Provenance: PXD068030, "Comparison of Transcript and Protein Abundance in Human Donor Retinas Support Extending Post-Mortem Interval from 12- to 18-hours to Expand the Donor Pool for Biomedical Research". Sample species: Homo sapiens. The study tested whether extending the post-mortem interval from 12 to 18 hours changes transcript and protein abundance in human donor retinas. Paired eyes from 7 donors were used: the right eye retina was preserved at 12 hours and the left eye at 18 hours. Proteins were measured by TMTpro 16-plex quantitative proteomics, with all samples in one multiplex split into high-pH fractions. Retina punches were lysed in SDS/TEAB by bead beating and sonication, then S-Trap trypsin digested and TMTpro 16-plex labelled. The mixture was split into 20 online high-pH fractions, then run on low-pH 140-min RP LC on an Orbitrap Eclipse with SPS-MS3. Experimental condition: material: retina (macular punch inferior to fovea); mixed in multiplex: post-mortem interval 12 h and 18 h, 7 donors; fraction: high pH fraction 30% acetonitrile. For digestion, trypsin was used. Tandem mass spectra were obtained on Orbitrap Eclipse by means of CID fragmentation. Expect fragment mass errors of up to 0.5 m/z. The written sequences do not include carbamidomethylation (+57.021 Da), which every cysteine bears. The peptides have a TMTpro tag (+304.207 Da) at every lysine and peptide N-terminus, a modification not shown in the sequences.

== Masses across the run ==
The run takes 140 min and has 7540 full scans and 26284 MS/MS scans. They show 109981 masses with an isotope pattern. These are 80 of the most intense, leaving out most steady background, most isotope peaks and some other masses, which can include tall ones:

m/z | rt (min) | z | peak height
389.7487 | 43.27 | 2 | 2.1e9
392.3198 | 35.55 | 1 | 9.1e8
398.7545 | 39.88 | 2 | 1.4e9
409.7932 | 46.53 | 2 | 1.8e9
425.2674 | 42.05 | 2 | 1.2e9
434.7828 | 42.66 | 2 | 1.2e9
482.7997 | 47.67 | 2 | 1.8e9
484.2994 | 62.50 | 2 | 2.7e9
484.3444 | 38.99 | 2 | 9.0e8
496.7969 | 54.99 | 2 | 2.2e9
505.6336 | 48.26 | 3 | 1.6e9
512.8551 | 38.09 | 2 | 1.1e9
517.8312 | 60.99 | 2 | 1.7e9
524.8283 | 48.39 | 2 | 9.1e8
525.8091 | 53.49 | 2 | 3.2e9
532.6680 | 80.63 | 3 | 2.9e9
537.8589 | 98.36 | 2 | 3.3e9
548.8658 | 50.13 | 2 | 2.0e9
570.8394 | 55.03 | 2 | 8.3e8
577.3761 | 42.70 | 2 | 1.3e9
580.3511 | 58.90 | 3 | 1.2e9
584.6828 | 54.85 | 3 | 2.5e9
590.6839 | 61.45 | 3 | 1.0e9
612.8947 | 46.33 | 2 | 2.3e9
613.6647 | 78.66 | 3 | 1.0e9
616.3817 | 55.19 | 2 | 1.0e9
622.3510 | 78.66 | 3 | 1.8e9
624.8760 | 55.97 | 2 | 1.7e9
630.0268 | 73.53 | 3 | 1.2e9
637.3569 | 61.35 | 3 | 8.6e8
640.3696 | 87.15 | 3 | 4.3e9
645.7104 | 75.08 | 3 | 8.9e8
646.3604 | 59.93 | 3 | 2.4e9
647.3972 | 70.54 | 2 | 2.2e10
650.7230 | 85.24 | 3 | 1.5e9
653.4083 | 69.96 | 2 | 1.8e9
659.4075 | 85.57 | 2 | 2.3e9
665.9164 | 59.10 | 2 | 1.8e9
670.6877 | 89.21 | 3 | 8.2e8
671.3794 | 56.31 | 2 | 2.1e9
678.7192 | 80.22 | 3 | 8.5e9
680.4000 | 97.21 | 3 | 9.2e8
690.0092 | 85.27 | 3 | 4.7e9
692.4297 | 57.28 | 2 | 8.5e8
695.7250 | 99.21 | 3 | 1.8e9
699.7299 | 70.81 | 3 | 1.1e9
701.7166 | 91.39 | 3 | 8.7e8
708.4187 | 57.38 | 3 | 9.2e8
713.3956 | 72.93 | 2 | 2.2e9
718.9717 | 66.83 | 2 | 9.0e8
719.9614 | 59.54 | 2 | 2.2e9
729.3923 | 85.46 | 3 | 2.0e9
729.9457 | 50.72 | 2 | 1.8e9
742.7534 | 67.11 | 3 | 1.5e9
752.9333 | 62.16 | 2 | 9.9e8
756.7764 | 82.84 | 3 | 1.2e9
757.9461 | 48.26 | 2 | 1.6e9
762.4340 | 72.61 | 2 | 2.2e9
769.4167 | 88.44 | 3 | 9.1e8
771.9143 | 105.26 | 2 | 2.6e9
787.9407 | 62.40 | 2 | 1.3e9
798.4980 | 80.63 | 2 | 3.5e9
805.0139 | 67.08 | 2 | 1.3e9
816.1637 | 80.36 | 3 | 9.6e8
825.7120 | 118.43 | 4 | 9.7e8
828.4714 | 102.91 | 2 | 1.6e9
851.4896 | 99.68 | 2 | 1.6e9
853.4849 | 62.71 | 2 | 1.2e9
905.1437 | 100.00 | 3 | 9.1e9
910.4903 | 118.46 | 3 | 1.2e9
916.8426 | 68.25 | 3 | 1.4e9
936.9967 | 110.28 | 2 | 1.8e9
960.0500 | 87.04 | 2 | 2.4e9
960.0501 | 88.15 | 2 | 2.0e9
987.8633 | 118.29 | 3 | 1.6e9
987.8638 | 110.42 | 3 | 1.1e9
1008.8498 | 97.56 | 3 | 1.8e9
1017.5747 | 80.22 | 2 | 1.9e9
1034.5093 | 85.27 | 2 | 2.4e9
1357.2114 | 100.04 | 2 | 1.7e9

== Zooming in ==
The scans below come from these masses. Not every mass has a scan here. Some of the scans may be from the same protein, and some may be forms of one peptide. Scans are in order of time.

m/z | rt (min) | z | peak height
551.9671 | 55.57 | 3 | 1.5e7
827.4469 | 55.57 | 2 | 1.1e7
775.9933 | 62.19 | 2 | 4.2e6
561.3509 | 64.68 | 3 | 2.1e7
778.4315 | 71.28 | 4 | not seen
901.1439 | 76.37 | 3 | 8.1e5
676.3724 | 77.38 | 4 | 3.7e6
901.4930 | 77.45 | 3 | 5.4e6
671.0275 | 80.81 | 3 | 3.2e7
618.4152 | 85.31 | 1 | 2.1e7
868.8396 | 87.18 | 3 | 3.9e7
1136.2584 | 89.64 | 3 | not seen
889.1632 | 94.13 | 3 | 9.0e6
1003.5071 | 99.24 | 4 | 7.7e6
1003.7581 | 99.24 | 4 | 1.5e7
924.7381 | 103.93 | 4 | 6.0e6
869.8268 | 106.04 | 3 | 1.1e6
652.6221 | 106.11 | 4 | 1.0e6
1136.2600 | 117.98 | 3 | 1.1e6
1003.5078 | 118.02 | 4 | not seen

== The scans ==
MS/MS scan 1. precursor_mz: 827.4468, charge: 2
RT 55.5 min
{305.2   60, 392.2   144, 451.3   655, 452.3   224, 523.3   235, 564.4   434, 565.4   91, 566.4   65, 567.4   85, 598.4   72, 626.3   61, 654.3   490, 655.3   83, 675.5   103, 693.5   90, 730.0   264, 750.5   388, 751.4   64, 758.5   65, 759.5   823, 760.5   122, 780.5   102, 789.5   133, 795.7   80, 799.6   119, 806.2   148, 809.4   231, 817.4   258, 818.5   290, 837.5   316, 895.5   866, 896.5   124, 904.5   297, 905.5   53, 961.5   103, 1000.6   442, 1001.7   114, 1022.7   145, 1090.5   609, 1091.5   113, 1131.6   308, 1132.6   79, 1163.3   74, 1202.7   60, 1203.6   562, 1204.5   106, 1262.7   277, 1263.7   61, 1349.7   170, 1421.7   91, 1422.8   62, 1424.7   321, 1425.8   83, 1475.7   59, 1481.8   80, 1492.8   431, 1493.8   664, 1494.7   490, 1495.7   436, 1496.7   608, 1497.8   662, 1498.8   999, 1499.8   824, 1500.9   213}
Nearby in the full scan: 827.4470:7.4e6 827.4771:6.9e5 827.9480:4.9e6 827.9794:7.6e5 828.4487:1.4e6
Peak identities:
- 451.3: y1 +K
- 564.4: y2 +L
- 693.5: y3 +E
- 750.5: y4 +G
- 837.5: y5 +S
- 1000.6: y6 +Y
- 1131.6: y7 +M
- 1262.7: y8 +M
- 392.2: b1 +S
- 523.3: b2 +M
- 654.3: b3 +M
- 817.4: b4 +Y
- 904.5: b5 +S
- 961.5: b6 +G
- 1090.5: b7 +E
- 1203.6: b8 +L
- 675.5: y3-H2O
- 626.3: a3
- 818.5: p-H2O++
- 452.3: y1 M+1
- 565.4: y2 M+1
- 655.3: b3 M+1
- 751.4: y4 M+1
- 905.5: b5 M+1
- 1001.7: y6 M+1
- 1091.5: b7 M+1
- 1132.6: y7 M+1
- 1204.5: b8 M+1
- 1263.7: y8 M+1
Interpretation: SMMYSGELK, confident

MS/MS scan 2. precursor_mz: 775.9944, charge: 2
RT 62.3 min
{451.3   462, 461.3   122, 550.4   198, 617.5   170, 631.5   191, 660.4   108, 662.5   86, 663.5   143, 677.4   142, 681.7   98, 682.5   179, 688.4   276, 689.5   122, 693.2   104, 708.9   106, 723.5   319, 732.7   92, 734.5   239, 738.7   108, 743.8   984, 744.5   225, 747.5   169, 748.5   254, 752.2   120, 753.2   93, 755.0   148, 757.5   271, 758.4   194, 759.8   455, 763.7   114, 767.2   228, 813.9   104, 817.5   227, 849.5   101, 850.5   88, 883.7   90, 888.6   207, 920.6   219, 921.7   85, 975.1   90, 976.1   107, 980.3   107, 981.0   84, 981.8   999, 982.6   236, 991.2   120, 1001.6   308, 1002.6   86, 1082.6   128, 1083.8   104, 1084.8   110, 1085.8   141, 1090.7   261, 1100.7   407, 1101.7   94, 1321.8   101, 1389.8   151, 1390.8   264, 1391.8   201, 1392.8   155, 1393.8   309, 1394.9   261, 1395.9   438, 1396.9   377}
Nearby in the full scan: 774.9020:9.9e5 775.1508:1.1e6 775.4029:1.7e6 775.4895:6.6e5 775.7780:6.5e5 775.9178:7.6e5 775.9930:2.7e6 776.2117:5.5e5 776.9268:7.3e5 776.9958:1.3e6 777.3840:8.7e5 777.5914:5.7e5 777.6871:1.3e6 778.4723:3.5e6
Peak identities:
- 451.3: y1 +K
- 550.4: y2 +V
- 663.5: y3 +L
- 734.5: y4 +A
- 920.6: y6 +GE
- 1090.7: y8 +GL
- 461.3: b2 +GV
- 631.5: b4 +GL
- 688.4: b5 +G
- 817.5: b6 +E
- 888.6: b7 +A
- 1001.6: b8 +L
- 1100.7: b9 +V
- 1082.6: b9-H2O
- 767.2: p-H2O++
- 689.5: b5 M+1
- 921.7: y6 M+1
- 1002.6: b8 M+1
- 1083.8: b9-H2O M+1
- 1101.7: b9 M+1
Interpretation: GVGLGEALVK, confident

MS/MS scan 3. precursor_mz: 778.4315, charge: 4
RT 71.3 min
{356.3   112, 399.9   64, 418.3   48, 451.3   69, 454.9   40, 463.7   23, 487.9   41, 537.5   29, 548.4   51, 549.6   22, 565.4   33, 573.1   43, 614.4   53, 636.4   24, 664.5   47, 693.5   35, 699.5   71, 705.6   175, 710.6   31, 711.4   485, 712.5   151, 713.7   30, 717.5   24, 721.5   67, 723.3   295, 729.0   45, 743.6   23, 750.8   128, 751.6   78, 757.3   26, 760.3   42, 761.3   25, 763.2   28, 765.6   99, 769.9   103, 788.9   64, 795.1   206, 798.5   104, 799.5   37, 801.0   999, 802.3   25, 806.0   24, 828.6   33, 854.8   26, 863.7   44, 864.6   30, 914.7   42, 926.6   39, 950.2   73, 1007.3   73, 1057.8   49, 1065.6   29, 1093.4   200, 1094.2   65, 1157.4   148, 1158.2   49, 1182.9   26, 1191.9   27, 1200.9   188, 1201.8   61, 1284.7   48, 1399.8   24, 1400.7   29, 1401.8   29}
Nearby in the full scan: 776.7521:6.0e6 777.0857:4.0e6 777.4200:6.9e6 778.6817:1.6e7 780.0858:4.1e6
Peak identities:
- 451.3: y1 +K
- 614.4: y2 +Y
- 711.4: y3 +P
- 356.3: y3++
- 798.5: y4 +S
- 926.6: y5 +Q
- 806.0: y12++
- 750.8: b12++
- 914.7: b15++ +PET
- 950.2: b16++ +A
- 1007.3: b17++ +N
- 1057.8: b18++ +T
- 1093.4: b19++ +A
- 1157.4: b20++ +Q
- 1200.9: b21++ +S
- 801.0: b21+++
- 828.6: b5-H2O
- 712.5: y3 M+1
Interpretation: TVDLLAGLGAERPETANTAQSPYK, confident

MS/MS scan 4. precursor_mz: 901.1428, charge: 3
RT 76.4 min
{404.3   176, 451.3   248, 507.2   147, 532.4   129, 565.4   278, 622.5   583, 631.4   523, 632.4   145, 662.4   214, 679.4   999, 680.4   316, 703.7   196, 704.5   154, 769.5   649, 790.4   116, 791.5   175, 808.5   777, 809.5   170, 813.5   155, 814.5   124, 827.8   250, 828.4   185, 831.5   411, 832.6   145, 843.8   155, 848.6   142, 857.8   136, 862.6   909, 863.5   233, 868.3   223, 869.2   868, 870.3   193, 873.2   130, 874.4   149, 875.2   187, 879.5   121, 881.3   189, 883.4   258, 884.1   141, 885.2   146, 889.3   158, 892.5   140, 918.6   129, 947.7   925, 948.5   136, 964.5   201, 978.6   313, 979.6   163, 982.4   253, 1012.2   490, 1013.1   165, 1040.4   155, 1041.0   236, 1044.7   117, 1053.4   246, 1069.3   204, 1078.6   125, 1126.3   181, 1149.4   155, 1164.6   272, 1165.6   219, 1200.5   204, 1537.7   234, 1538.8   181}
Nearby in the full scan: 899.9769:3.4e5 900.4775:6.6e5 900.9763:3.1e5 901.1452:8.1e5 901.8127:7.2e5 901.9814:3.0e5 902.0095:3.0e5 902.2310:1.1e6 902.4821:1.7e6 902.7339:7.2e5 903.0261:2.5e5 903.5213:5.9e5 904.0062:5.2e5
Peak identities:
- 451.3: y1 +K
- 565.4: y2 +N
- 622.5: y3 +G
- 679.4: y4 +G
- 808.5: y5 +E
- 978.6: y7 +AV
- 1164.6: y8 +W
- 892.5: y14++
- 404.3: b1 +V
- 532.4: b3 +GA
- 631.4: b4 +V
- 831.5: b6 +SL
- 918.6: b7 +S
- 1078.6: b8 +C
- 1537.7: b13
- 769.5: b13++
- 862.6: b14++ +W
- 947.7: b16++ +AV
- 1012.2: b17++ +E
- 1040.4: b18++ +G
- 1069.3: b19++ +G
- 1126.3: b20++ +N
- 662.4: y4-NH3
- 791.5: y5-NH3
- 813.5: b6-H2O
- 632.4: b4 M+1
- 680.4: y4 M+1
- 809.5: y5 M+1
- 832.6: b6 M+1
- 979.6: y7 M+1
- 1538.8: b13 M+1
Interpretation: VGAVSLSCSDSGLWAVEGGNK, confident

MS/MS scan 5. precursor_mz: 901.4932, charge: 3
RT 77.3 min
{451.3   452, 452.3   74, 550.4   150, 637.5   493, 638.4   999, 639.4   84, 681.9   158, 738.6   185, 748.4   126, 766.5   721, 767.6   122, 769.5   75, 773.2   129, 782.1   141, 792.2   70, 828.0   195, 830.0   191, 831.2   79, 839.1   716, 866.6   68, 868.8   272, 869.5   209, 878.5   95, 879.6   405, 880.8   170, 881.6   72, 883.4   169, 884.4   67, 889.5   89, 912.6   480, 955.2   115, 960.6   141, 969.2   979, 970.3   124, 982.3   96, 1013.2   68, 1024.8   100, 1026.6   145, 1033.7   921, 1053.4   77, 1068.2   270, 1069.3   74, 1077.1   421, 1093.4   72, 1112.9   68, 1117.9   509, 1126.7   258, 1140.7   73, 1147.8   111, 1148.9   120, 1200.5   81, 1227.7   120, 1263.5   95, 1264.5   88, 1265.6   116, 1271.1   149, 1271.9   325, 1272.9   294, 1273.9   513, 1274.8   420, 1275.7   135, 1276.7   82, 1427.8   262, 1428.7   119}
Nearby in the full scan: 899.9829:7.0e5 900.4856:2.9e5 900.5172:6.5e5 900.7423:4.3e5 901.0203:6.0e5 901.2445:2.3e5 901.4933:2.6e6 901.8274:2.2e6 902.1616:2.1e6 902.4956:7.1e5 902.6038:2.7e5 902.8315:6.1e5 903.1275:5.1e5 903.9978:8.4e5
Peak identities:
- 451.3: y1 +K
- 550.4: y2 +V
- 637.5: y3 +S
- 766.5: y4 +E
- 879.6: y5 +I
- 1026.6: y6 +F
- 1140.7: y7 +N
- 1227.7: y8 +S
- 1427.8: y10 +SL
- 1093.4: y19++
- 638.4: b11++
- 681.9: b12++ +S
- 738.6: b13++ +L
- 782.1: b14++ +S
- 839.1: b15++ +N
- 912.6: b16++ +F
- 969.2: b17++ +I
- 1033.7: b18++ +E
- 1077.1: b19++ +S
- 1126.7: b20++ +V
- 748.4: y4-H2O
- 773.2: b14-H2O++
- 830.0: b15-H2O++
- 1068.2: b19-H2O++
- 889.5: a7
- 452.3: y1 M+1
- 767.6: y4 M+1
- 880.8: y5 M+1
- 1428.7: y10 M+1
Interpretation: GRPGSGTSGVDSLSNFIESVK, confident

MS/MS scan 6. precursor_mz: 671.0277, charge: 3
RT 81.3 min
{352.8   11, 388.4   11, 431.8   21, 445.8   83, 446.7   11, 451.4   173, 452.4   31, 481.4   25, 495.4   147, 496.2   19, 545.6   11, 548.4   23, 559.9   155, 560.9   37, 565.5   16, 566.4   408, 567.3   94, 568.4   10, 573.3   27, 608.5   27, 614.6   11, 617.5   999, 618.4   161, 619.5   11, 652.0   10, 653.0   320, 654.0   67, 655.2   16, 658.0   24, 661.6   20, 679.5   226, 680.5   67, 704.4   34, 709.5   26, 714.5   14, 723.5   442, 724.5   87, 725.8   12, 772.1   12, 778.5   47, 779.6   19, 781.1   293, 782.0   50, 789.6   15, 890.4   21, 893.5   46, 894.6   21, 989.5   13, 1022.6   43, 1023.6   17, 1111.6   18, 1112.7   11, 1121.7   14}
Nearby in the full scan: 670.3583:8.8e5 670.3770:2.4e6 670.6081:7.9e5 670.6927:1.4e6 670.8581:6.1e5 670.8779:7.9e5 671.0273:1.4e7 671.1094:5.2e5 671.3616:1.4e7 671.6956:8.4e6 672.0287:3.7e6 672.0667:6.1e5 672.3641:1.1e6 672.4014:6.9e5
Peak identities:
- 451.4: y1 +K
- 566.4: y2 +D
- 679.5: y3 +L
- 778.5: y4 +V
- 893.5: y5 +D
- 1022.6: y6 +E
- 1121.7: y7 +V
- 573.3: b2 +MH
- 704.4: b3 +M
- 890.4: b4 +W
- 445.8: b4++
- 989.5: b5 +V
- 495.4: b5++
- 559.9: b6++ +E
- 617.5: b7++ +D
- 723.5: b9++ +VL
- 781.1: b10++ +D
- 548.4: y2-H2O
- 608.5: b7-H2O++
- 658.0: b8-H2O++
- 452.4: y1 M+1
- 567.3: y2 M+1
- 680.5: y3 M+1
- 779.6: y4 M+1
- 894.6: y5 M+1
- 1023.6: y6 M+1
Interpretation: MHMWVEDVLDK, confident

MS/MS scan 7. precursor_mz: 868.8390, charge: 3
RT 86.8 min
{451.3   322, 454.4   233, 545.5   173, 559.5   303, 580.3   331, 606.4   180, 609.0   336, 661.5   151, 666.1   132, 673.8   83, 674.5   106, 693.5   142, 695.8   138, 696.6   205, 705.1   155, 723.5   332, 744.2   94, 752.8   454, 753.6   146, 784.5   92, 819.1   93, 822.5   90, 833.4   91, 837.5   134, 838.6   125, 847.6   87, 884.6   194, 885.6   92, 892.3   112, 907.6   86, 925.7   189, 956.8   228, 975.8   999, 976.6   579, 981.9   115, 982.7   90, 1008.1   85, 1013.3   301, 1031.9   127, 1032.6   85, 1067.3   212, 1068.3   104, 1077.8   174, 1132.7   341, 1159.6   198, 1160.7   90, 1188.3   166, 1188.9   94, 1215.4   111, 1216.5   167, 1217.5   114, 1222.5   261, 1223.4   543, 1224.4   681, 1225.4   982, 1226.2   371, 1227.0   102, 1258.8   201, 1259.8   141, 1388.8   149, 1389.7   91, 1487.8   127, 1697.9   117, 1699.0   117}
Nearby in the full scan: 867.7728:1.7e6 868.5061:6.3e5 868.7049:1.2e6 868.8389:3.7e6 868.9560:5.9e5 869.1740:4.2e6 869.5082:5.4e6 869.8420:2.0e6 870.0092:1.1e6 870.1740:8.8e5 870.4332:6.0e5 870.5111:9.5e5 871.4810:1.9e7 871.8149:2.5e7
Peak identities:
- 884.6: y8
- 1159.6: y10 +CD
- 580.3: y10++
- 1388.8: y12 +ND
- 1487.8: y13 +V
- 1697.9: y15 +PI
- 907.6: b3 +GKL
- 559.5: b5++ +PI
- 609.0: b6++ +V
- 666.1: b7++ +N
- 723.5: b8++ +D
- 925.7: b11++ +CDE
- 1031.9: b13++ +LV
- 1067.3: b14++ +A
- 454.4: b3++ or y4-H2O
- 885.6: y8 M+1
- 1160.7: y10 M+1
- 1389.7: y12 M+1
- 1699.0: y15 M+1
Interpretation: GKLPIVNDCDELVAIIAR, confident

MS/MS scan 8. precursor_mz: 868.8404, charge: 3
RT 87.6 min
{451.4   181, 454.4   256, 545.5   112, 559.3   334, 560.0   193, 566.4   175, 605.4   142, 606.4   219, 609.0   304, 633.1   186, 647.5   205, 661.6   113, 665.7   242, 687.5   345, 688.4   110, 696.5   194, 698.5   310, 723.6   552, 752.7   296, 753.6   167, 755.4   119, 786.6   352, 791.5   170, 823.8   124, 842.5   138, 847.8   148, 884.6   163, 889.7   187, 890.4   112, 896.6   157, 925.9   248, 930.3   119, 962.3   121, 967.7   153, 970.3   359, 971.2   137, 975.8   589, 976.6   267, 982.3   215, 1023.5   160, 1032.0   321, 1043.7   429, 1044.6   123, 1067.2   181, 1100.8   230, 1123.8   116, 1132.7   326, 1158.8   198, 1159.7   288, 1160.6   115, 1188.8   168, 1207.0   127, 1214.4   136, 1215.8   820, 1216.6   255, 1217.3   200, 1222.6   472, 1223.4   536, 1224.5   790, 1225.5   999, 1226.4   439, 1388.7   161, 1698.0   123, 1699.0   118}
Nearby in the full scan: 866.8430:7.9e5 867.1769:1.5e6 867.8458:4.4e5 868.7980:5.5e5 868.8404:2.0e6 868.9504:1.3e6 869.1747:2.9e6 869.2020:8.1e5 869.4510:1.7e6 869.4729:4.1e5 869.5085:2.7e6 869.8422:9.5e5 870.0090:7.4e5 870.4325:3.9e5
Same precursor as scan 7. Shared peaks include that scan's b8++, b11++, b13++, b14++, y8, y10, y12 and y15.
Peak identities:
- 755.4: y7
- 884.6: y8 +E
- 1159.7: y10 +CD
- 1388.7: y12 +ND
- 1698.0: y15 +PIV
- 559.3: b5++
- 609.0: b6++ +V
- 723.6: b8++ +ND
- 925.9: b11++ +CDE
- 982.3: b12++ +L
- 1032.0: b13++ +V
- 1067.2: b14++ +A
- 1123.8: b15++ +I
- 1215.8: b17++ +IA
- 889.7: b3-H2O
- 1100.8: b5-NH3
- 454.4: b3++ or y4-H2O
- 1160.6: y10 M+1
- 1699.0: y15 M+1
Interpretation: GKLPIVNDCDELVAIIAR, confident

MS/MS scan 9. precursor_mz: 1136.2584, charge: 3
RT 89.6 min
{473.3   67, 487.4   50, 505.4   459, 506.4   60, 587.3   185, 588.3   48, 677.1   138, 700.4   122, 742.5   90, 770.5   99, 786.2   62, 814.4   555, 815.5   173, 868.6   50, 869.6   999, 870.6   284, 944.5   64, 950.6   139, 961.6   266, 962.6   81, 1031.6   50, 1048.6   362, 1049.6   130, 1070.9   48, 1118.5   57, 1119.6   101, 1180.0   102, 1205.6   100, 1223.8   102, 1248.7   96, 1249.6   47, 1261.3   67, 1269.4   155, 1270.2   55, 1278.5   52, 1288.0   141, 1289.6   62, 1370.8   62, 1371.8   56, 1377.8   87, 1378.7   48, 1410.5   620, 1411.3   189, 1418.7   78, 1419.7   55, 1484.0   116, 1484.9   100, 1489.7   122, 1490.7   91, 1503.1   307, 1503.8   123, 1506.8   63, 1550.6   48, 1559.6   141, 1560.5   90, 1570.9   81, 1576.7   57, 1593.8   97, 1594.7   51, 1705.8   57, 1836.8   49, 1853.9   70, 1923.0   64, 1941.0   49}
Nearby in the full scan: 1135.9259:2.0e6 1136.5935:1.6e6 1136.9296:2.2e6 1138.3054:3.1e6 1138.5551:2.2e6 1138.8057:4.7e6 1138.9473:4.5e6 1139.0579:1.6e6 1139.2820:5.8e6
Peak identities:
- 473.3: y4
- 587.3: y5 +N
- 700.4: y6 +L
- 814.4: y7 +N
- 961.6: y8 +F
- 1048.6: y9 +S
- 1119.6: y10 +A
- 1248.7: y11 +E
- 1377.8: y12 +E
- 1506.8: y13 +E
- 1593.8: y14 +S
- 1923.0: y18
- 1269.4: y24++
- 505.4: b2 +TV
- 770.5: b5 +PPA
- 869.6: b6 +V
- 1223.8: b10
- 1370.8: b11 +F
- 1484.0: b12 +L
- 1570.9: b13 +S
- 950.6: b17++
- 1180.0: b21++
- 1410.5: b25++
- 1503.1: b27++ +NA
- 1559.6: b28++ +I
- 944.5: y8-NH3
- 1031.6: y9-NH3
- 1489.7: y13-NH3
- 1576.7: y14-NH3
- 487.4: b2-H2O
- 1288.0: b23-H2O++
- 1550.6: b28-H2O++
- 742.5: a5 or b12++
- 506.4: b2 M+1
- 588.3: y5 M+1
- 815.5: y7 M+1
- 870.6: b6 M+1
- 962.6: y8 M+1
- 1049.6: y9 M+1
- 1249.6: y11 M+1
- 1371.8: b11 M+1
- 1378.7: y12 M+1
- 1484.9: b12 M+1
- 1490.7: y13-NH3 M+1
- 1594.7: y14 M+1
Interpretation: TVPPAVPGVTFLSGGQSEEEASFNLNAINR at M+1, tentative; TVPPAVPGVTFLSGGQ(+0.98)SEEEASFNLNAINR, doubtful
A deamidated peptide is hard to tell from a heavier isotope of the unmodified one.

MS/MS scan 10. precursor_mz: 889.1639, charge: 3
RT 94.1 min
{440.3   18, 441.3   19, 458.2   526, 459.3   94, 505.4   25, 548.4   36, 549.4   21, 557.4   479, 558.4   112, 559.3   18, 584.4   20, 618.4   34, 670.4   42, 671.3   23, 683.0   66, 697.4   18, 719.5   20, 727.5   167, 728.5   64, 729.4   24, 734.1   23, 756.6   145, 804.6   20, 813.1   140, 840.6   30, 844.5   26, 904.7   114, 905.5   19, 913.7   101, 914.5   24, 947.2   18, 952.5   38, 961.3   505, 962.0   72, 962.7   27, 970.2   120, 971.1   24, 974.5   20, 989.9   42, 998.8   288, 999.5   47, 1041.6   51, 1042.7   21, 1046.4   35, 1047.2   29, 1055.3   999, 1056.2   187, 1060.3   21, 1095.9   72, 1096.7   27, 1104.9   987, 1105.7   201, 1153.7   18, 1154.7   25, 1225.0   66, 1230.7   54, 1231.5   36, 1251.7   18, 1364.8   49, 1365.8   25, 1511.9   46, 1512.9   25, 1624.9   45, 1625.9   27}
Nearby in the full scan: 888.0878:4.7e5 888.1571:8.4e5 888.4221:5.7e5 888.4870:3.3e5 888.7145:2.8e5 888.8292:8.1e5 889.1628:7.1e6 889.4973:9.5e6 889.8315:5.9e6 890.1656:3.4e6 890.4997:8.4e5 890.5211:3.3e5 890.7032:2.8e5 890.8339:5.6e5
Peak identities:
- 458.2: y4
- 557.4: y5 +V
- 670.4: y6 +I
- 727.5: y7 +G
- 840.6: y8 +I
- 1041.6: y10 +NS
- 1154.7: y11 +I
- 505.4: b2 +TV
- 618.4: b3 +L
- 719.5: b4 +T
- 1251.7: b9
- 1364.8: b10 +L
- 1624.9: b12 +FI
- 813.1: b12++
- 913.7: b14++ +NS
- 970.2: b15++ +I
- 998.8: b16++ +G
- 1055.3: b17++ +I
- 1104.9: b18++ +V
- 904.7: b14-H2O++
- 961.3: b15-H2O++
- 756.6: b11++ or y14-H2O++
- 459.3: y4 M+1
- 558.4: y5 M+1
- 671.3: y6 M+1
- 728.5: y7 M+1
- 1042.7: y10 M+1
- 1365.8: b10 M+1
- 1625.9: b12 M+1
Interpretation: TVLTTDNSDLFINSIGIVPSVR, confident

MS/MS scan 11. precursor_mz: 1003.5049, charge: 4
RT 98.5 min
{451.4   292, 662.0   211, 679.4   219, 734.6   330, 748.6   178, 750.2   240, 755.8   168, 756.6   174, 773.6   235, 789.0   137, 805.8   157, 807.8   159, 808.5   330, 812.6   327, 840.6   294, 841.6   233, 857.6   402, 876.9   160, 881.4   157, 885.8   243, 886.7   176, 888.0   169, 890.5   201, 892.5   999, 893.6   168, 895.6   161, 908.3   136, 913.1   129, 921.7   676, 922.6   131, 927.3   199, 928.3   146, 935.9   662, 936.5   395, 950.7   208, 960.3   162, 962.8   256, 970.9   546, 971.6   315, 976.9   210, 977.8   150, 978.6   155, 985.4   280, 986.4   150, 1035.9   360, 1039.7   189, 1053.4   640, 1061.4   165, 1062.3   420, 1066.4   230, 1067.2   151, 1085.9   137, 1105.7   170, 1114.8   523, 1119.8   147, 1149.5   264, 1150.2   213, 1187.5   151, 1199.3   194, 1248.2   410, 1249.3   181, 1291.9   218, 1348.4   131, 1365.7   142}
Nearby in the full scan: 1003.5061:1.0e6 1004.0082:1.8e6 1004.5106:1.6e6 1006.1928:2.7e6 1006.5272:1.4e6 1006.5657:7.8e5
Relative to scan 4, this peptide measures about 1309.58 Da heavier. Shared peaks include that scan's y1, y4, y5, y7 and y14++.
Peak identities:
- 451.4: y1 +K
- 679.4: y4 +GGN
- 808.5: y5 +E
- 978.6: y7 +AV
- 812.6: y13++
- 892.5: y14++ +C
- 935.9: y15++ +S
- 1035.9: y17++ +SL
- 1085.9: y18++ +V
- 1149.5: y20++ +GA
- 1199.3: y21++ +V
- 857.6: b13++
- 970.9: b16++ +GAV
- 1114.8: b19++ +SLS
- 890.5: y6-NH3
- 1062.3: b18-H2O++
- 1105.7: b19-H2O++
Interpretation: VNYGQSTDINAFVGAVSLSCSDSGLWAVEGGNK, fairly confident

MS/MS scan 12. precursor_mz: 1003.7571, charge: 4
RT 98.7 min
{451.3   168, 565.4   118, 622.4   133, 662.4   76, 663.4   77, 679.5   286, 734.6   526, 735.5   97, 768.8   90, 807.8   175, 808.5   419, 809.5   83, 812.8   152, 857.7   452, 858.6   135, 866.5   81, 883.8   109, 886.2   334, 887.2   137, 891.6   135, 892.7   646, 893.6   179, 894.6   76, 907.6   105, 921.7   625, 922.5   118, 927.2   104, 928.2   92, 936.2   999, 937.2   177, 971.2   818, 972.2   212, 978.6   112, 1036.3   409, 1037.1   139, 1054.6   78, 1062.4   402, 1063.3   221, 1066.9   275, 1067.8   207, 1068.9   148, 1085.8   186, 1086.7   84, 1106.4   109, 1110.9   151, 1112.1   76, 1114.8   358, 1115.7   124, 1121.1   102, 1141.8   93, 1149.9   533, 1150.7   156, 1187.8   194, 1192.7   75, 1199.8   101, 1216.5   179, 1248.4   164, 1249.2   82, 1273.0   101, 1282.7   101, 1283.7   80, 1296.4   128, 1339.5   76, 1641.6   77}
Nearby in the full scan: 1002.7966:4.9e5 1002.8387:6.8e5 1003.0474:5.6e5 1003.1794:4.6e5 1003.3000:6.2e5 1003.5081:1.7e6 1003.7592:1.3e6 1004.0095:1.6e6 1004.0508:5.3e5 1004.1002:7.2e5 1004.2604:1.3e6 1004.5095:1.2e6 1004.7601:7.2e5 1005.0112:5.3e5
Peak identities:
- 451.3: y1 +K
- 565.4: y2 +N
- 622.4: y3 +G
- 679.5: y4 +G
- 808.5: y5 +E
- 907.6: y6 +V
- 978.6: y7 +A
- 812.8: y13++
- 892.7: y14++ +C
- 936.2: y15++ +S
- 1036.3: y17++ +SL
- 1085.8: y18++ +V
- 1121.1: y19++ +A
- 1149.9: y20++ +G
- 1273.0: y22++ +FV
- 866.5: b5
- 1054.6: b7 +ST
- 1282.7: b9 +DI
- 734.6: b11++ +NA
- 857.7: b13++ +FV
- 886.2: b14++ +G
- 921.7: b15++ +A
- 971.2: b16++ +V
- 1114.8: b19++ +SLS
- 1339.5: b23++
- 662.4: y4-NH3
- 663.4: b3-H2O
- 1062.4: b18-H2O++
- 809.5: y5 M+1
- 1283.7: b9 M+1
Interpretation: VNYGQSTDINAFVGAVSLSCSDSGLWAVEGGNK at M+1, leaning; VNYGQSTDIN(+0.98)AFVGAVSLSCSDSGLWAVEGGNK, doubtful
A deamidated peptide is hard to tell from a heavier isotope of the unmodified one.

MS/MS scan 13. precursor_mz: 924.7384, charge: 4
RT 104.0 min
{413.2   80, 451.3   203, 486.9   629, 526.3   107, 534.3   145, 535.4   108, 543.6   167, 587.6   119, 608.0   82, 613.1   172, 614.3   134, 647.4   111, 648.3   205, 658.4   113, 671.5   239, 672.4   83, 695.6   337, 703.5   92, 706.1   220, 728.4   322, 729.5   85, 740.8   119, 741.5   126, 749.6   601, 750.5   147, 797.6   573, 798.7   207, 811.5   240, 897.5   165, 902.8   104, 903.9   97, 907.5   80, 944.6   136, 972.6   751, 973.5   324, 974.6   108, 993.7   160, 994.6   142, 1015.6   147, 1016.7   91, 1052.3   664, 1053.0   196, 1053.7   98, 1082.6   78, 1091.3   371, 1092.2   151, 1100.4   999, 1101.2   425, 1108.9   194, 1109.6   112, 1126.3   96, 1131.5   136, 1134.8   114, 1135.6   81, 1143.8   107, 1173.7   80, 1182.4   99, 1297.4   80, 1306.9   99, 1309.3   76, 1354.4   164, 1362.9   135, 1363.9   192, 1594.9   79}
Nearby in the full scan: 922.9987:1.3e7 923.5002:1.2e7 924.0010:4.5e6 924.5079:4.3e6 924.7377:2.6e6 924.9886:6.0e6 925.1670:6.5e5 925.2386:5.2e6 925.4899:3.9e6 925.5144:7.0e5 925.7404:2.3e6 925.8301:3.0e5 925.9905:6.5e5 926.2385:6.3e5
Peak identities:
- 451.3: y1 +K
- 614.3: y2 +Y
- 671.5: y3 +G
- 728.4: y4 +G
- 972.6: y6 +PF
- 486.9: y6++
- 543.6: y7++ +L
- 608.0: y8++ +E
- 706.1: y10++ +PV
- 749.6: y11++ +S
- 1052.3: y16++
- 1108.9: y17++ +I
- 1182.4: y18++ +F
- 703.5: b4
- 944.6: b6 +LQ
- 1015.6: b7 +A
- 1173.7: b9 +GT
- 797.6: b12++ +CFI
- 993.7: b15++ +N(+0.98)NY
- 1100.4: b17++ +NV
- 1143.8: b18++ +S
- 1362.9: b22++
- 1091.3: b17-H2O++
- 1134.8: b18-H2O++
- 1297.4: b21-H2O++
- 672.4: y3 M+1
- 729.5: y4 M+1
- 973.5: y6 M+1
- 1016.7: b7 M+1
Interpretation: VVAELQAGTCFIN(+0.98)NYNVSPVELPFGGYK, tentative; VVAELQAGTCFINN(+0.98)YNVSPVELPFGGYK, doubtful; VVAELQAGTCFINNYN(+0.98)VSPVELPFGGYK, doubtful
Localization is not certain.

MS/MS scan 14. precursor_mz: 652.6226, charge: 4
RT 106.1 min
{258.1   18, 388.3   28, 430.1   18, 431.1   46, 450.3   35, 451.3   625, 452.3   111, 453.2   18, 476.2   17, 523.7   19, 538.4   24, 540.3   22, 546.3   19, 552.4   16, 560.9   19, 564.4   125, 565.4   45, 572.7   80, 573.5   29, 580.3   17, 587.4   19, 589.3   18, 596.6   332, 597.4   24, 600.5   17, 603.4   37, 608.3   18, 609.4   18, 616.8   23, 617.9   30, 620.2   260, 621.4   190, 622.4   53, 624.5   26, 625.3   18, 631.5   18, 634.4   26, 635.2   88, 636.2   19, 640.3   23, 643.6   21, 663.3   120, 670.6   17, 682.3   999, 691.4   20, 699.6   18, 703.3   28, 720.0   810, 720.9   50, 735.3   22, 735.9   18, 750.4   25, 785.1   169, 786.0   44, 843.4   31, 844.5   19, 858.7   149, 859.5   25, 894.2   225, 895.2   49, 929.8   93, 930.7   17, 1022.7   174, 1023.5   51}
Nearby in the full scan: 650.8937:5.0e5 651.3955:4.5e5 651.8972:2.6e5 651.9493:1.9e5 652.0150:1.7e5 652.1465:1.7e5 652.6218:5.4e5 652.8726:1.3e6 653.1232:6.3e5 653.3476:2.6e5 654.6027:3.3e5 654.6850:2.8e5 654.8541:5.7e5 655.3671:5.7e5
Peak identities:
- 451.3: y1 +K
- 564.4: y2 +L
- 750.4: y4 +EG
- 634.4: y9++
- 663.3: y15+++
- 785.1: b11++
- 858.7: b12++ +F
- 894.2: b13++ +A
- 929.8: b14++ +A
- 1022.7: b16++ +EG
- 452.3: y1 M+1
- 565.4: y2 M+1
Interpretation: TSQDLIHQLEVFAAEGLK, confident

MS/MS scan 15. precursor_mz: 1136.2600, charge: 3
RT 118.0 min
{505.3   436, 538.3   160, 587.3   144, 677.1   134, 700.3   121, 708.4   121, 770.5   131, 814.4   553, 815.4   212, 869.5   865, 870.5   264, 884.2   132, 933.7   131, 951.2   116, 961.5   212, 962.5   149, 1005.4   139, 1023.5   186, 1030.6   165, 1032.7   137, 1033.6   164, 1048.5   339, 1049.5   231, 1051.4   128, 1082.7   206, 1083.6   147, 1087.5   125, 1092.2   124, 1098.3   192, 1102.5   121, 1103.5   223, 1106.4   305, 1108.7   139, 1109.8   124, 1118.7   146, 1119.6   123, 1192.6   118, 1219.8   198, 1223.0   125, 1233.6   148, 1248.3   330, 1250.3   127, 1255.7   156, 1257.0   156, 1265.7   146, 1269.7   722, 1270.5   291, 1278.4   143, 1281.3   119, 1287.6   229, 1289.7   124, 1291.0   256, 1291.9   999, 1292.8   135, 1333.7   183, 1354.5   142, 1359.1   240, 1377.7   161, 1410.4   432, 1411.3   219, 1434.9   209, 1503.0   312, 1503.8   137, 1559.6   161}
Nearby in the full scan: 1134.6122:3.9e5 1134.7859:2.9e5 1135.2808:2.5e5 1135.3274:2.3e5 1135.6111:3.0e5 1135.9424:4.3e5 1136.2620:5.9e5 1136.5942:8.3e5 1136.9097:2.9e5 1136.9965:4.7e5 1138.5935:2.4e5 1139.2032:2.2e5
Peak identities:
- 587.3: y5
- 700.3: y6 +L
- 814.4: y7 +N
- 961.5: y8 +F
- 1048.5: y9 +S
- 1377.7: y12 +EEA
- 1092.2: y20++
- 505.3: b2 +TV
- 770.5: b5 +PPA
- 869.5: b6 +V
- 1023.5: b8 +PG
- 1223.0: b22++
- 1410.4: b25++ +FNL
- 1503.0: b27++ +NA
- 1102.5: y10-NH3
- 1287.6: b23-H2O++
- 815.4: y7 M+1
- 870.5: b6 M+1
- 962.5: y8 M+1
- 1049.5: y9 M+1
Interpretation: TVPPAVPGVTFLSGGQSEEEASFNLNAINR at M+1, tentative; TVPPAVPGVTFLSGGQ(+0.98)SEEEASFNLNAINR, doubtful
A deamidated peptide is hard to tell from a heavier isotope of the unmodified one.

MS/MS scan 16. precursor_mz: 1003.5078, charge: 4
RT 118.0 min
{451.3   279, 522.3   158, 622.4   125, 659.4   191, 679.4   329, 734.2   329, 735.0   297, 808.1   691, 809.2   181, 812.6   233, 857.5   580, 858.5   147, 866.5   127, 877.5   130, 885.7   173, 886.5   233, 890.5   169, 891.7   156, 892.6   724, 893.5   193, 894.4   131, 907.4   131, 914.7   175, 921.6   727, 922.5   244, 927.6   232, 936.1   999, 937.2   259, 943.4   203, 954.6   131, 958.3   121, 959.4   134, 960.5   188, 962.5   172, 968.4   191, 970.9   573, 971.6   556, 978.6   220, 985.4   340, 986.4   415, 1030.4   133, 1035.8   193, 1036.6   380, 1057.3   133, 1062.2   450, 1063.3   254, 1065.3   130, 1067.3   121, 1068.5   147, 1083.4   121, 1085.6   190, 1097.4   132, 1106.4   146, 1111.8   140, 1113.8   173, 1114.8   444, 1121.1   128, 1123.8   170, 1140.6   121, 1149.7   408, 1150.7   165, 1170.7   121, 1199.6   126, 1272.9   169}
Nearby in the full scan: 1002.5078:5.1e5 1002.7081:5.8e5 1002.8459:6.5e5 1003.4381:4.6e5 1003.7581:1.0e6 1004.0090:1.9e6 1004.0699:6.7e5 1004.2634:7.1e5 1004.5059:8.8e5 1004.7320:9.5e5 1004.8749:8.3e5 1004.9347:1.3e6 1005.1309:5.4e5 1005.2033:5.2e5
The same precursor as scan 11, but 20 min later. Shared peaks include that scan's y4, y7, y13++, y14++, y15++, y18++, y20++ and y21++.
Peak identities:
- 451.3: y1 +K
- 622.4: y3 +GN
- 679.4: y4 +G
- 907.4: y6 +VE
- 978.6: y7 +A
- 812.6: y13++
- 892.6: y14++ +C
- 936.1: y15++ +S
- 1085.6: y18++ +VSL
- 1121.1: y19++ +A
- 1149.7: y20++ +G
- 1199.6: y21++ +V
- 1272.9: y22++ +F
- 866.5: b5
- 970.9: b16++
- 1114.8: b19++ +SLS
- 890.5: y6-NH3
- 960.5: y7-H2O
- 1062.2: b18-H2O++
- 808.1: b12++ or y5
Interpretation: VNYGQSTDINAFVGAVSLSCSDSGLWAVEGGNK, confident

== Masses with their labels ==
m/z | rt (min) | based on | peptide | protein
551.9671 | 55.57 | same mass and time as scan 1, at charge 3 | SMMYSGELK | IMPDH1
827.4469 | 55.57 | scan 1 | SMMYSGELK | IMPDH1
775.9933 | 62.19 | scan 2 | GVGLGEALVK | RBM12B
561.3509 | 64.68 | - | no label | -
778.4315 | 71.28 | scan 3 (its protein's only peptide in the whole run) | TVDLLAGLGAERPETANTAQSPYK | TRAPPC10 (rests on one peptide)
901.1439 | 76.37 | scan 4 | VGAVSLSCSDSGLWAVEGGNK | PCYOX1
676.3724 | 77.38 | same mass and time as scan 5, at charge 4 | GRPGSGTSGVDSLSNFIESVK | RBM12B
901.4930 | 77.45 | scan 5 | GRPGSGTSGVDSLSNFIESVK | RBM12B
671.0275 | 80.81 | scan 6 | MHMWVEDVLDK | PCYOX1
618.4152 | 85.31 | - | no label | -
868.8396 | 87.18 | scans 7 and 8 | GKLPIVNDCDELVAIIAR | IMPDH1
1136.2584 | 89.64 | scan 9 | TVPPAVPGVTFLSGGQSEEEASFNLNAINR at M+1 (uncertain) | ALDOC, if the peptide is right
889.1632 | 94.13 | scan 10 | TVLTTDNSDLFINSIGIVPSVR | PCYOX1
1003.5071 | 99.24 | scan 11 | VNYGQSTDINAFVGAVSLSCSDSGLWAVEGGNK | PCYOX1
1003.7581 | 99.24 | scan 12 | VNYGQSTDINAFVGAVSLSCSDSGLWAVEGGNK at M+1 (uncertain) | PCYOX1, if the peptide is right
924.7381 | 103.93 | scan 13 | VVAELQAGTCFIN(+0.98)NYNVSPVELPFGGYK (site uncertain) | ALDH9A1
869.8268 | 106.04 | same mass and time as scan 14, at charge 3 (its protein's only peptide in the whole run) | TSQDLIHQLEVFAAEGLK | CTNNAL1 (rests on one peptide)
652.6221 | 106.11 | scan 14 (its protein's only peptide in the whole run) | TSQDLIHQLEVFAAEGLK | CTNNAL1 (rests on one peptide)
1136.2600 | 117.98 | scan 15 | TVPPAVPGVTFLSGGQSEEEASFNLNAINR at M+1 (uncertain) | ALDOC
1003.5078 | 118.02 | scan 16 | VNYGQSTDINAFVGAVSLSCSDSGLWAVEGGNK | PCYOX1

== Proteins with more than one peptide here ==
- Scans 1, 7 and 8: 2 peptides of Inosine-5'-monophosphate dehydrogenase 1 (IMPDH1, P20839). These scans cover residues 207-224 and 481-489 of its 514 residues.
- Scans 2 and 5: 2 peptides of RNA-binding protein 12B (RBM12B, Q8IXT5). These scans cover residues 94-114 and 438-447 of its 1001 residues.
- Scans 4, 6, 10, 11 and 16: 4 peptides of Prenylcysteine oxidase 1 (PCYOX1, Q9UHG3). These scans cover residues 152-162, 223-255 and 369-390 of its 505 residues. Scan 12 may belong here too.